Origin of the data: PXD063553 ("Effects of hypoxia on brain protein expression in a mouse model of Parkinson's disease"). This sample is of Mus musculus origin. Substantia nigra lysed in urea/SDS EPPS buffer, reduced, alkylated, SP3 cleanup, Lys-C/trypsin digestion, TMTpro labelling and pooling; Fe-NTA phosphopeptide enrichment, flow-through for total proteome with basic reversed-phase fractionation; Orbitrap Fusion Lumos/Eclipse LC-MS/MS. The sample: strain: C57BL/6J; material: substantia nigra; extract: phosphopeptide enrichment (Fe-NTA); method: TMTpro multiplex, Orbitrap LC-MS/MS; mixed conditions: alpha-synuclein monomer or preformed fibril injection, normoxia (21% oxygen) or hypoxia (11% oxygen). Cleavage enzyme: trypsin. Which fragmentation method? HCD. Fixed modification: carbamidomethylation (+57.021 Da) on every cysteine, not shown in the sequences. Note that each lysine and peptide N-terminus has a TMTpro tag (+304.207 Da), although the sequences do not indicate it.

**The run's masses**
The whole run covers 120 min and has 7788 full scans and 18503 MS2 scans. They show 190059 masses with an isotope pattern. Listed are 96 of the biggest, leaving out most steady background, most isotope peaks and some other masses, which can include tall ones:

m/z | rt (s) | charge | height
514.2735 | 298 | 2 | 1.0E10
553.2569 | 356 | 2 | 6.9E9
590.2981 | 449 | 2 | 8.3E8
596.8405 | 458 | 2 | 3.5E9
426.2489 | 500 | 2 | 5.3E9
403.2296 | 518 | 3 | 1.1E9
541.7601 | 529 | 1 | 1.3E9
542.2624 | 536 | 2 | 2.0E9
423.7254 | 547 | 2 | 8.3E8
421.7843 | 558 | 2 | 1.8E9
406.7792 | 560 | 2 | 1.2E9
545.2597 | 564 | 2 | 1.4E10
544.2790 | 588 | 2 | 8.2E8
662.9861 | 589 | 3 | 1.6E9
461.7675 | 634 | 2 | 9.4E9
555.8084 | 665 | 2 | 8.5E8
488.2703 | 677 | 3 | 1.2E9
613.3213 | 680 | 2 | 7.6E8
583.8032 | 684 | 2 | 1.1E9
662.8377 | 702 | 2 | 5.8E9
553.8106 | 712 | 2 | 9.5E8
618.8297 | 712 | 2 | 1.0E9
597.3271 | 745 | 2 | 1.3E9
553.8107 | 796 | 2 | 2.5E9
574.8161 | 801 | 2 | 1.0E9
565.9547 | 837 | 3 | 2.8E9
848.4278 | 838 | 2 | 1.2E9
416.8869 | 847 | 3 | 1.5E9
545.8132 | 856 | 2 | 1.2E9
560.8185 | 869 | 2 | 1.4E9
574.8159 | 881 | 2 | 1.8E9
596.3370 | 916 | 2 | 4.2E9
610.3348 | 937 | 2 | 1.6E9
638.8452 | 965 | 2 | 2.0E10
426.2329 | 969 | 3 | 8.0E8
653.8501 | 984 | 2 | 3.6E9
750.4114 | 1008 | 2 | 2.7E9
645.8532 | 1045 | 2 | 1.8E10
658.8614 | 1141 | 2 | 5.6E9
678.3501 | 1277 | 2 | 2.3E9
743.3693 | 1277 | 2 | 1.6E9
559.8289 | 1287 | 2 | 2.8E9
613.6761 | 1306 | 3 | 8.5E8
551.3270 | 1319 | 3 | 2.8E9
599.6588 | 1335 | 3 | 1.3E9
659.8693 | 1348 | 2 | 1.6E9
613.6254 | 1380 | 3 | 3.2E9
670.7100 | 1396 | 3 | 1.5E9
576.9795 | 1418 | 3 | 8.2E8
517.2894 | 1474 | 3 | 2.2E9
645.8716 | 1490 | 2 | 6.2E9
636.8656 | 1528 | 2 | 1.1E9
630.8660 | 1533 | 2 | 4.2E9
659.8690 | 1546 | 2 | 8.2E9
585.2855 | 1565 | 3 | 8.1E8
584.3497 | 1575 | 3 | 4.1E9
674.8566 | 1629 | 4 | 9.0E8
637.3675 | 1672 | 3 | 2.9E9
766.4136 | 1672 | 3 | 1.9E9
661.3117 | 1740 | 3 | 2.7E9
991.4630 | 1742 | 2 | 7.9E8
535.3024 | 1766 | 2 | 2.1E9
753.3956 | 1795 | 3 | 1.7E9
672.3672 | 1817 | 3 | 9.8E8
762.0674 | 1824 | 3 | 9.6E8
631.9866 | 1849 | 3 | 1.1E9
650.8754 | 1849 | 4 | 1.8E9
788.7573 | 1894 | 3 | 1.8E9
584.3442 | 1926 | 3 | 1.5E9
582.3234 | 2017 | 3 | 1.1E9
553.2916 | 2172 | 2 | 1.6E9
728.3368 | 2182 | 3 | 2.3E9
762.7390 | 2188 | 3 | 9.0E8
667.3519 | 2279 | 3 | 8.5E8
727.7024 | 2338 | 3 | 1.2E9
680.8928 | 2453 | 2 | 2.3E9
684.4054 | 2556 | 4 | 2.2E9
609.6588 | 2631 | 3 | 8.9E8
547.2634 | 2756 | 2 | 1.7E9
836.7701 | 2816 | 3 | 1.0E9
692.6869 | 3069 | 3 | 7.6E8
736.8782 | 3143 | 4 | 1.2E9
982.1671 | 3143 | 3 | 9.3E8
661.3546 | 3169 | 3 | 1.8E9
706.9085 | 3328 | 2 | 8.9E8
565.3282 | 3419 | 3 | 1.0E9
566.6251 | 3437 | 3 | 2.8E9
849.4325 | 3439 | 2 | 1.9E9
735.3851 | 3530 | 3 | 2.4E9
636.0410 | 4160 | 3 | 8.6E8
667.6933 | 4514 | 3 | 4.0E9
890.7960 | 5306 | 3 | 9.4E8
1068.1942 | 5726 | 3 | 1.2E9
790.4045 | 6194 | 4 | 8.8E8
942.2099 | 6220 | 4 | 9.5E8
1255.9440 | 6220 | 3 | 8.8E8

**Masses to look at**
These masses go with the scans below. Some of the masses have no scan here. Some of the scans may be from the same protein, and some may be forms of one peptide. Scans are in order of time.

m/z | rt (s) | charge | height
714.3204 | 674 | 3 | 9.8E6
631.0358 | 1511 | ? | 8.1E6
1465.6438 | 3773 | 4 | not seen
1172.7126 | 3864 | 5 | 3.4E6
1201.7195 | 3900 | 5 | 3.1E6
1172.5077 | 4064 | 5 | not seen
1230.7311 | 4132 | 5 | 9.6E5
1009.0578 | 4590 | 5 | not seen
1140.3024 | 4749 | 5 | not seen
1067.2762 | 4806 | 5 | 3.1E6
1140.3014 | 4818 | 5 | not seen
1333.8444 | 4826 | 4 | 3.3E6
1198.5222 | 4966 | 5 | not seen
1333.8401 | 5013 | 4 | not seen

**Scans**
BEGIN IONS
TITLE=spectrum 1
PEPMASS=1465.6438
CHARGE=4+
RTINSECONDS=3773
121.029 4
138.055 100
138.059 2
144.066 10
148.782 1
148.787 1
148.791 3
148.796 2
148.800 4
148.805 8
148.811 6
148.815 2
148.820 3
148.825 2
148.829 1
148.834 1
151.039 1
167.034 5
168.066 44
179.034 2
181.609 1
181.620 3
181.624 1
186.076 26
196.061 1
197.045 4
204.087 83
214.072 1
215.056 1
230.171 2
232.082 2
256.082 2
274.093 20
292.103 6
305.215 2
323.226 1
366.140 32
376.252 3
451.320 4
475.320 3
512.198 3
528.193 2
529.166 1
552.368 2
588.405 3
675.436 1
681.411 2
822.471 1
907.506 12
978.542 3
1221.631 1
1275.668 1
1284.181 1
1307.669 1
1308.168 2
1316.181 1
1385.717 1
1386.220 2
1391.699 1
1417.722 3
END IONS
Rank 1: AVISM(ox)LNETMNEAPEETK with an N-glycan of about 3227 Da, composition not settled, taking the precursor as the M+1 isotope peak
Probability: 0.90
Source protein: Excitatory amino acid transporter 2 (Slc1a2, P43006)
Peaks accounted for: y1 = 451.320, y2 = 552.368, y3 = 681.411, y5 = 907.506, y6 = 978.542, y8 = 1221.631, b1 = 376.252, b2 = 475.320, b3 = 588.405, b4 = 675.436, b5 = 822.471, ox HexNAc fragment = 138.055, ox HexNAc fragment = 144.066, ox HexNAc-2H2O = 168.066, ox HexNAc-H2O = 186.076, ox HexNAc = 204.087, ox NeuAc-H2O = 274.093, ox NeuAc = 292.103, ox HexHexNAc = 366.140, ox HexHexNAcFuc = 512.198, ox Hex2HexNAc = 528.193, Y0 2+ = 1316.181, Y1 2+ = 1417.722, whole tag = 305.215

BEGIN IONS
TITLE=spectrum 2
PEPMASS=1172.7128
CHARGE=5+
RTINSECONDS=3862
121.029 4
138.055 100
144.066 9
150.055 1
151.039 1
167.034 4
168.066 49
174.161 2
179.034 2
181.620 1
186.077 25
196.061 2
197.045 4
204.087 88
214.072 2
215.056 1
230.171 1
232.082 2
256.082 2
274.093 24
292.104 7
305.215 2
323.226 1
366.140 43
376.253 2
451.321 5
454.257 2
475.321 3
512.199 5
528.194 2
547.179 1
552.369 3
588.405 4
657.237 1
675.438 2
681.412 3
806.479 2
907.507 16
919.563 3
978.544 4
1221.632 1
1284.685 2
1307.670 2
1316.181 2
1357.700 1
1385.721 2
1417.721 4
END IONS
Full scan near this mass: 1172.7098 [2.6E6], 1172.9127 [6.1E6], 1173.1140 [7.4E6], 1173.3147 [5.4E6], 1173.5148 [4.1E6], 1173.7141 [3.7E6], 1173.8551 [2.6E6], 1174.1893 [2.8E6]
Rank 1: AVISMLNETM(ox)NEAPEETK plus an N-glycan near 3227 Da; its composition is open, taking the precursor as the M+1 isotope peak
Probability: 0.90
Source protein: Excitatory amino acid transporter 2 (Slc1a2, P43006)
Peaks accounted for: y1 = 451.321, y2 = 552.369, y3 = 681.412, y5 = 907.507, y5 2+ = 454.257, y6 = 978.544, y8 = 1221.632, b1 = 376.253, b2 = 475.321, b3 = 588.405, b4 = 675.438, b5 = 806.479, b6 = 919.563, ox HexNAc fragment = 138.055, ox HexNAc fragment = 144.066, ox HexNAc-2H2O = 168.066, ox HexNAc-H2O = 186.077, ox HexNAc = 204.087, ox NeuAc-H2O = 274.093, ox NeuAc = 292.104, ox HexHexNAc = 366.140, ox HexHexNAcFuc = 512.199, ox Hex2HexNAc = 528.194, ox HexHexNAcNeuAc = 657.237, Y0 2+ = 1316.181, Y1 2+ = 1417.721, whole tag = 305.215

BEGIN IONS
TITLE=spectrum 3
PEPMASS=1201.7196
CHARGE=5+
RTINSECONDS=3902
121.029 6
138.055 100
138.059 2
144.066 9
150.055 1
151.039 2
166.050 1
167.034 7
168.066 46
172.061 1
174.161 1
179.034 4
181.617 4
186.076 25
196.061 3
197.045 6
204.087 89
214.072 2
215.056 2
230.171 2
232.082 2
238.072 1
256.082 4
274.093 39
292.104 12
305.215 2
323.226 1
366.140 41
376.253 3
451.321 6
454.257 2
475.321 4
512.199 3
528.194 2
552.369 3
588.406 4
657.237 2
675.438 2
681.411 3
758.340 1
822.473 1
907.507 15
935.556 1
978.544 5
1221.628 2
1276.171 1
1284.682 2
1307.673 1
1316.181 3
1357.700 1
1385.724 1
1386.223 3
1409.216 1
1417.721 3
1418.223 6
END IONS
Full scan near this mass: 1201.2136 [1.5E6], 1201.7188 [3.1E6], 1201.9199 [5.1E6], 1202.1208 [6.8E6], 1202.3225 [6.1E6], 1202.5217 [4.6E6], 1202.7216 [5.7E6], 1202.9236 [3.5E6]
Rank 1: AVISM(ox)LN(HexNAc6Hex7Fuc1NeuAc3)ETMNEAPEETK selected as M+1
Probability: 0.90
Source protein: Excitatory amino acid transporter 2 (Slc1a2, P43006)
Peaks accounted for: y1 = 451.321, y2 = 552.369, y3 = 681.411, y5 = 907.507, y5 2+ = 454.257, y6 = 978.544, y8 = 1221.628, b1 = 376.253, b2 = 475.321, b3 = 588.406, b4 = 675.438, b5 = 822.473, b6 = 935.556, ox HexNAc fragment = 138.055, ox HexNAc fragment = 144.066, ox HexNAc-2H2O = 168.066, ox HexNAc-H2O = 186.076, ox HexNAc = 204.087, ox NeuAc-H2O = 274.093, ox NeuAc = 292.104, ox HexHexNAc = 366.140, ox HexHexNAcFuc = 512.199, ox Hex2HexNAc = 528.194, ox HexHexNAcNeuAc = 657.237, Y0 2+ = 1316.181, Y1 2+ = 1417.721, whole tag = 305.215, Y1 2+ 13C = 1418.223

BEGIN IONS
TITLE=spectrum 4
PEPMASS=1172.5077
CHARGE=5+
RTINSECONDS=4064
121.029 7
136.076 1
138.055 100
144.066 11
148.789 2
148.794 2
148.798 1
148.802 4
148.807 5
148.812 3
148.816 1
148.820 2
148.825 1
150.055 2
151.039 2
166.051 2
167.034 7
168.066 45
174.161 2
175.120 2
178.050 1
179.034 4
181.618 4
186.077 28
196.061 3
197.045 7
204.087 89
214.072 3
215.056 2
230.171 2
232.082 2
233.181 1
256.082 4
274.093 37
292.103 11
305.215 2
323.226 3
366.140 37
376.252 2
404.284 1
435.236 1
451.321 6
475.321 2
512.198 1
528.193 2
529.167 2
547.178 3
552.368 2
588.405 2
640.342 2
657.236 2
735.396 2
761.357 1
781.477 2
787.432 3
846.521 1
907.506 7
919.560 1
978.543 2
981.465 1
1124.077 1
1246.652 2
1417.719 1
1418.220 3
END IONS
Rank 1: unknown

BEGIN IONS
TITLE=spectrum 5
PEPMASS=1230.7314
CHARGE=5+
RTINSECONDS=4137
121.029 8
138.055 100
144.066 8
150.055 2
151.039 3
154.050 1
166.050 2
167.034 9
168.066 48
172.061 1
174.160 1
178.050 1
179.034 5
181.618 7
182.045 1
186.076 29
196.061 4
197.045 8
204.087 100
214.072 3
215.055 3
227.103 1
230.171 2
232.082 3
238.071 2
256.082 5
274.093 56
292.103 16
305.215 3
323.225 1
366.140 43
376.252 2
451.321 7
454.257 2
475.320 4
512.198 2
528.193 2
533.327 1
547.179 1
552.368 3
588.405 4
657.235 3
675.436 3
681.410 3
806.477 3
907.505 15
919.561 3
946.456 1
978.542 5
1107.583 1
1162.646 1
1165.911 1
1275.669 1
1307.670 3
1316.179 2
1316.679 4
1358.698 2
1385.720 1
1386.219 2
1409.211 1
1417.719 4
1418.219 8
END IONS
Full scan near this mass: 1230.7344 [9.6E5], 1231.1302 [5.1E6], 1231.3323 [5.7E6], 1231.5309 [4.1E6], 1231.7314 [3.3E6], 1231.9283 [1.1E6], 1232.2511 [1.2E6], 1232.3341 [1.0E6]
Rank 1: AVISMLNETM(ox)NEAPEETK, glycosylated (about 3518 Da of glycan, composition uncertain)
Probability: 0.90
Source protein: Excitatory amino acid transporter 2 (Slc1a2, P43006)
Peaks accounted for: y1 = 451.321, y2 = 552.368, y3 = 681.410, y5 = 907.505, y5 2+ = 454.257, y6 = 978.542, y7 = 1107.583, b1 = 376.252, b2 = 475.320, b3 = 588.405, b4 = 675.436, b5 = 806.477, b6 = 919.561, b8 = 1162.646, ox HexNAc fragment = 138.055, ox HexNAc fragment = 144.066, ox HexNAc-2H2O = 168.066, ox HexNAc-H2O = 186.076, ox HexNAc = 204.087, ox NeuAc-H2O = 274.093, ox NeuAc = 292.103, ox HexHexNAc = 366.140, ox HexHexNAcFuc = 512.198, ox Hex2HexNAc = 528.193, ox HexHexNAcNeuAc = 657.235, Y0 2+ = 1316.179, Y1 2+ = 1417.719, internal PE = 227.103, whole tag = 305.215, Y0 2+ 13C = 1316.679, Y1 2+ 13C = 1418.219

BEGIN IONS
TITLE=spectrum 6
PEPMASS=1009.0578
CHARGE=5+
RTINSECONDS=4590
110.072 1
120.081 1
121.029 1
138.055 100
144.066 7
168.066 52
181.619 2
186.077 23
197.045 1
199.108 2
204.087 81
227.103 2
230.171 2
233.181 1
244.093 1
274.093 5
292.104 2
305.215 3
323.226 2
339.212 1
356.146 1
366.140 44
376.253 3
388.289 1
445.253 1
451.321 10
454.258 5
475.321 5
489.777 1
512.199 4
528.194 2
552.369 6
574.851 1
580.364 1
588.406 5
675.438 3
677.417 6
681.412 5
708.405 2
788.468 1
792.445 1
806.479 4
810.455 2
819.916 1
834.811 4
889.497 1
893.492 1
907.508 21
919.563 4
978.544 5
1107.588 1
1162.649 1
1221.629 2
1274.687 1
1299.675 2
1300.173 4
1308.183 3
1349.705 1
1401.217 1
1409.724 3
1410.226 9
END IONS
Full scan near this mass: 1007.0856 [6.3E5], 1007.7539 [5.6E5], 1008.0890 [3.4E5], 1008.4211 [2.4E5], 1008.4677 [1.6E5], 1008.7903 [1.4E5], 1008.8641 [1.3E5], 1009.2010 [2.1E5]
Rank 1: AVISMLN(HexNAc5Hex6Fuc1NeuAc1)ETMNEAPEETK selected as M+1
Probability: 0.90
Source protein: Excitatory amino acid transporter 2 (Slc1a2, P43006)
Peaks accounted for: y1 = 451.321, y2 = 552.369, y3 = 681.412, y4 = 810.455, y5 = 907.508, y5 2+ = 454.258, y6 = 978.544, y6 2+ = 489.777, y7 = 1107.588, y8 = 1221.629, b1 = 376.253, b2 = 475.321, b3 = 588.406, b4 = 675.438, b5 = 806.479, b6 = 919.563, b8 = 1162.649, y4-H2O = 792.445, y5-H2O = 889.497, y5-H2O 2+ = 445.253, b5-H2O = 788.468, ox HexNAc fragment = 138.055, ox HexNAc fragment = 144.066, ox HexNAc-2H2O = 168.066, ox HexNAc-H2O = 186.077, ox HexNAc = 204.087, ox NeuAc-H2O = 274.093, ox NeuAc = 292.104, ox HexHexNAc = 366.140, ox HexHexNAcFuc = 512.199, ox Hex2HexNAc = 528.194, Y0 2+ = 1308.183, Y1 2+ = 1409.724, internal PE-CO = 199.108, internal PE = 227.103, internal NE = 244.093, internal PEE = 356.146, whole tag = 305.215, Y1 2+ 13C = 1410.226

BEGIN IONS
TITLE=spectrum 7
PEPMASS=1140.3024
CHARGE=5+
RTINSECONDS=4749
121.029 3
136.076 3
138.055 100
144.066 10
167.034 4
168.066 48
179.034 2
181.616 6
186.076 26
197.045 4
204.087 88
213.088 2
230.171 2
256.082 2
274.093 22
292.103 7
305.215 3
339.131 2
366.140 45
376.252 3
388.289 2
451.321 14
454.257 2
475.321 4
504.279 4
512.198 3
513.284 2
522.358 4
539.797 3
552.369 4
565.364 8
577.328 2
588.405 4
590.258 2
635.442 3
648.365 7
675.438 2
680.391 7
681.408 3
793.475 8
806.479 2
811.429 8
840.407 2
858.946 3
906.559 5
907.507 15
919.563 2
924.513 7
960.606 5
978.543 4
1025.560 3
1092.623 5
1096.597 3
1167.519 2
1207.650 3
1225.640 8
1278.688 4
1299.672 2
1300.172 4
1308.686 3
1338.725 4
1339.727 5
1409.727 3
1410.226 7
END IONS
Rank 1: no reliable match

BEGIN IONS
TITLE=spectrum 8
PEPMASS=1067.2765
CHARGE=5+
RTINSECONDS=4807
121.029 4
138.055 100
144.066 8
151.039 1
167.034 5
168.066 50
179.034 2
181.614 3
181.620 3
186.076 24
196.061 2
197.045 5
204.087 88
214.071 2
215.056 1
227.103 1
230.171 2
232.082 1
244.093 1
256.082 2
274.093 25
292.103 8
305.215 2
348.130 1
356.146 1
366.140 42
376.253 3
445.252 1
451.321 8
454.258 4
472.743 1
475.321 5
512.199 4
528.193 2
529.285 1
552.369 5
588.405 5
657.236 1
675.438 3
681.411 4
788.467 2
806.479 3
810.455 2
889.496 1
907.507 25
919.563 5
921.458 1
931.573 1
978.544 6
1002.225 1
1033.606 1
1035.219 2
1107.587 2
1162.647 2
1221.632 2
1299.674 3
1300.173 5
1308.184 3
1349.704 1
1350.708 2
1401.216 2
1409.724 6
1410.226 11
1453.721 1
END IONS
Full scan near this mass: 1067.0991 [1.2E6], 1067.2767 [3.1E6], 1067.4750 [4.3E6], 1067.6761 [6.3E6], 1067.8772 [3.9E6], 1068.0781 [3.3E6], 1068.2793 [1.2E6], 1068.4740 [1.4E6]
Rank 1: AVISMLN(HexNAc5Hex6Fuc1NeuAc2)ETMNEAPEETK selected as M+1
Probability: 0.90
Source protein: Excitatory amino acid transporter 2 (Slc1a2, P43006)
Peaks accounted for: y1 = 451.321, y2 = 552.369, y3 = 681.411, y4 = 810.455, y5 = 907.507, y5 2+ = 454.258, y6 = 978.544, y7 = 1107.587, y8 = 1221.632, y10 = 1453.721, b1 = 376.253, b2 = 475.321, b3 = 588.405, b4 = 675.438, b5 = 806.479, b6 = 919.563, b7 = 1033.606, b8 = 1162.647, y5-H2O = 889.496, y5-H2O 2+ = 445.252, b5-H2O = 788.467, ox HexNAc fragment = 138.055, ox HexNAc fragment = 144.066, ox HexNAc-2H2O = 168.066, ox HexNAc-H2O = 186.076, ox HexNAc = 204.087, ox NeuAc-H2O = 274.093, ox NeuAc = 292.103, ox HexHexNAc = 366.140, ox HexHexNAcFuc = 512.199, ox Hex2HexNAc = 528.193, ox HexHexNAcNeuAc = 657.236, Y0 2+ = 1308.184, Y1 2+ = 1409.724, internal PE = 227.103, internal NE = 244.093, internal PEE = 356.146, whole tag = 305.215, Y1 2+ 13C = 1410.226

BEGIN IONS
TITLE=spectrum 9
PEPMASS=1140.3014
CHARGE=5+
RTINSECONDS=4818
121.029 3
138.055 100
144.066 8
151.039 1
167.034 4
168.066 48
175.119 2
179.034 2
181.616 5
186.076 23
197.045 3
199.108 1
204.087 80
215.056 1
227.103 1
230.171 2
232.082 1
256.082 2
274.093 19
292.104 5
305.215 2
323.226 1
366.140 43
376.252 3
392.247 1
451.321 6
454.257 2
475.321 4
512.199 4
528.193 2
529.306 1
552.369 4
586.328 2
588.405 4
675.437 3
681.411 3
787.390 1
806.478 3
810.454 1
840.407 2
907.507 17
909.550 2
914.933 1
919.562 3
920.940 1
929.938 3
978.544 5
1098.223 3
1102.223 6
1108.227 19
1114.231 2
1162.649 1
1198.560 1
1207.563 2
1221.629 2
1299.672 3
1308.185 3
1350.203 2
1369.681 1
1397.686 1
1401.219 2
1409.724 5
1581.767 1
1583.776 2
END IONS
Rank 1: AVISMLN(HexNAc6Hex7Fuc1NeuAc2)ETMNEAPEETK selected as M+1
Probability: 0.90
Source protein: Excitatory amino acid transporter 2 (Slc1a2, P43006)
Peaks accounted for: y1 = 451.321, y2 = 552.369, y3 = 681.411, y4 = 810.454, y5 = 907.507, y5 2+ = 454.257, y6 = 978.544, y8 = 1221.629, b1 = 376.252, b2 = 475.321, b3 = 588.405, b4 = 675.437, b5 = 806.478, b6 = 919.562, b8 = 1162.649, ox HexNAc fragment = 138.055, ox HexNAc fragment = 144.066, ox HexNAc-2H2O = 168.066, ox HexNAc-H2O = 186.076, ox HexNAc = 204.087, ox NeuAc-H2O = 274.093, ox NeuAc = 292.104, ox HexHexNAc = 366.140, ox HexHexNAcFuc = 512.199, ox Hex2HexNAc = 528.193, Y0 2+ = 1308.185, Y1 2+ = 1409.724, internal PE-CO = 199.108, internal PE = 227.103, whole tag = 305.215

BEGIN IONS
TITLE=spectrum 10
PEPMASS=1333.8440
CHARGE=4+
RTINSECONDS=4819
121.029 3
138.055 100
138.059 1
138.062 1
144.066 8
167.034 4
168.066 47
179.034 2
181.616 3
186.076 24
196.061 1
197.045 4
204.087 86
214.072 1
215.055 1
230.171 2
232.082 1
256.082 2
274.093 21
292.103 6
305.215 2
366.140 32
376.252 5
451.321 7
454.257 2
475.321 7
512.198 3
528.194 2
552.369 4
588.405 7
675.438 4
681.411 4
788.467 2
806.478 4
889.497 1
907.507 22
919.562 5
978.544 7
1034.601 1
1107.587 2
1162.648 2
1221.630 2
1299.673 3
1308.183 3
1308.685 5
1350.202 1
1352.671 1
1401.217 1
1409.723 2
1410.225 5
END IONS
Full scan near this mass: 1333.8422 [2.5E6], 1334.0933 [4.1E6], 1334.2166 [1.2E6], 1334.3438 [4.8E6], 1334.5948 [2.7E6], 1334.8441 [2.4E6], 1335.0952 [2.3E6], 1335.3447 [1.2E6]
Rank 1: AVISMLN(HexNAc5Hex6Fuc1NeuAc2)ETMNEAPEETK selected as M+1
Probability: 0.90
Source protein: Excitatory amino acid transporter 2 (Slc1a2, P43006)
Peaks accounted for: y1 = 451.321, y2 = 552.369, y3 = 681.411, y5 = 907.507, y5 2+ = 454.257, y6 = 978.544, y7 = 1107.587, y8 = 1221.630, y9 = 1352.671, b1 = 376.252, b2 = 475.321, b3 = 588.405, b4 = 675.438, b5 = 806.478, b6 = 919.562, b8 = 1162.648, y5-H2O = 889.497, b5-H2O = 788.467, ox HexNAc fragment = 138.055, ox HexNAc fragment = 144.066, ox HexNAc-2H2O = 168.066, ox HexNAc-H2O = 186.076, ox HexNAc = 204.087, ox NeuAc-H2O = 274.093, ox NeuAc = 292.103, ox HexHexNAc = 366.140, ox HexHexNAcFuc = 512.198, ox Hex2HexNAc = 528.194, Y0 2+ = 1308.183, Y1 2+ = 1409.723, whole tag = 305.215, Y0 2+ 13C = 1308.685, Y1 2+ 13C = 1410.225

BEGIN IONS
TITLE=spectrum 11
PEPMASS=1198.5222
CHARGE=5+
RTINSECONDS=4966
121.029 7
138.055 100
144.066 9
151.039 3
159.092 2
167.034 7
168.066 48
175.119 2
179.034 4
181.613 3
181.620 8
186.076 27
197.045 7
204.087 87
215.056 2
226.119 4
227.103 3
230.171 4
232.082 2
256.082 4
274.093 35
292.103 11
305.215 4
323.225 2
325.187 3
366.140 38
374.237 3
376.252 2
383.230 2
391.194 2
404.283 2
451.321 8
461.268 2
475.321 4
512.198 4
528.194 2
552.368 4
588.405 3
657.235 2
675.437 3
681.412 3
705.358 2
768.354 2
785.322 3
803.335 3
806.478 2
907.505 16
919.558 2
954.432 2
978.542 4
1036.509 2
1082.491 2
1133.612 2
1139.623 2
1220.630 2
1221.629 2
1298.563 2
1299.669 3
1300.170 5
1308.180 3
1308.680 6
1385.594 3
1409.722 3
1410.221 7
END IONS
Rank 1: AVISMLN(HexNAc6Hex7Fuc1NeuAc3)ETMNEAPEETK selected as M+1
Probability: 0.90
Source protein: Excitatory amino acid transporter 2 (Slc1a2, P43006)
Peaks accounted for: y1 = 451.321, y2 = 552.368, y3 = 681.412, y5 = 907.505, y6 = 978.542, y8 = 1221.629, b1 = 376.252, b2 = 475.321, b3 = 588.405, b4 = 675.437, b5 = 806.478, b6 = 919.558, ox HexNAc fragment = 138.055, ox HexNAc fragment = 144.066, ox HexNAc-2H2O = 168.066, ox HexNAc-H2O = 186.076, ox HexNAc = 204.087, ox NeuAc-H2O = 274.093, ox NeuAc = 292.103, ox HexHexNAc = 366.140, ox HexHexNAcFuc = 512.198, ox Hex2HexNAc = 528.194, ox HexHexNAcNeuAc = 657.235, Y1 4+ = 705.358, Y0 2+ = 1308.180, Y1 2+ = 1409.722, internal PE = 227.103, whole tag = 305.215, Y0 2+ 13C = 1308.680, Y1 2+ 13C = 1410.221

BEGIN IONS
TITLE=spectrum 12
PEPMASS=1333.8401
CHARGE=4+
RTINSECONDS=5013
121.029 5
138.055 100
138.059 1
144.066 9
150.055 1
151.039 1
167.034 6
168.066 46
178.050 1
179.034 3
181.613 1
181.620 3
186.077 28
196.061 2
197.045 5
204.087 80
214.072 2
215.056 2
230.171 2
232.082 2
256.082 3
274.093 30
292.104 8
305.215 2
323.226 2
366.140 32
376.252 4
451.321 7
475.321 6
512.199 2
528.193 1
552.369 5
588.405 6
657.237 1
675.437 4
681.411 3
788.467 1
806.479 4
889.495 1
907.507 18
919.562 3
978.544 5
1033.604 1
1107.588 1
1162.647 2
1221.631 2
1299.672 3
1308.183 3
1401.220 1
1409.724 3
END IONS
Rank 1: AVISMLN(HexNAc5Hex6Fuc1NeuAc2)ETMNEAPEETK selected as M+1
Probability: 0.90
Source protein: Excitatory amino acid transporter 2 (Slc1a2, P43006)
Peaks accounted for: y1 = 451.321, y2 = 552.369, y3 = 681.411, y5 = 907.507, y6 = 978.544, y7 = 1107.588, y8 = 1221.631, b1 = 376.252, b2 = 475.321, b3 = 588.405, b4 = 675.437, b5 = 806.479, b6 = 919.562, b7 = 1033.604, b8 = 1162.647, y5-H2O = 889.495, b5-H2O = 788.467, ox HexNAc fragment = 138.055, ox HexNAc fragment = 144.066, ox HexNAc-2H2O = 168.066, ox HexNAc-H2O = 186.077, ox HexNAc = 204.087, ox NeuAc-H2O = 274.093, ox NeuAc = 292.104, ox HexHexNAc = 366.140, ox HexHexNAcFuc = 512.199, ox Hex2HexNAc = 528.193, ox HexHexNAcNeuAc = 657.237, Y0 2+ = 1308.183, Y1 2+ = 1409.724, whole tag = 305.215

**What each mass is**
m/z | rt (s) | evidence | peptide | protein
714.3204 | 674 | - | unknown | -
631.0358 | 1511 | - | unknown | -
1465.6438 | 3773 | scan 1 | AVISM(ox)LNETMNEAPEETK carrying about 3227 Da of N-glycan of unsettled composition, taking the precursor as the M+1 isotope peak | Slc1a2
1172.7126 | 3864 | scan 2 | AVISMLNETM(ox)NEAPEETK, glycosylated (about 3227 Da of glycan, composition uncertain), taking the precursor as the M+1 isotope peak | Slc1a2
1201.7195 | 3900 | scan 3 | AVISM(ox)LN(HexNAc6Hex7Fuc1NeuAc3)ETMNEAPEETK selected as M+1 | Slc1a2
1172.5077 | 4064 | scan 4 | unknown | -
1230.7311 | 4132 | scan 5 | AVISMLNETM(ox)NEAPEETK, glycosylated (about 3518 Da of glycan, composition uncertain) | Slc1a2
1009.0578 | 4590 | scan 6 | AVISMLN(HexNAc5Hex6Fuc1NeuAc1)ETMNEAPEETK selected as M+1 | Slc1a2
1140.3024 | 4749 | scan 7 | unknown | -
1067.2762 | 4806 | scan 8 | AVISMLN(HexNAc5Hex6Fuc1NeuAc2)ETMNEAPEETK selected as M+1 | Slc1a2
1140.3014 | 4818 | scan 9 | AVISMLN(HexNAc6Hex7Fuc1NeuAc2)ETMNEAPEETK selected as M+1 | Slc1a2
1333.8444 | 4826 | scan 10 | AVISMLN(HexNAc5Hex6Fuc1NeuAc2)ETMNEAPEETK selected as M+1 | Slc1a2
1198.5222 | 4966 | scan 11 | AVISMLN(HexNAc6Hex7Fuc1NeuAc3)ETMNEAPEETK selected as M+1 | Slc1a2
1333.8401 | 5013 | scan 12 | AVISMLN(HexNAc5Hex6Fuc1NeuAc2)ETMNEAPEETK selected as M+1 | Slc1a2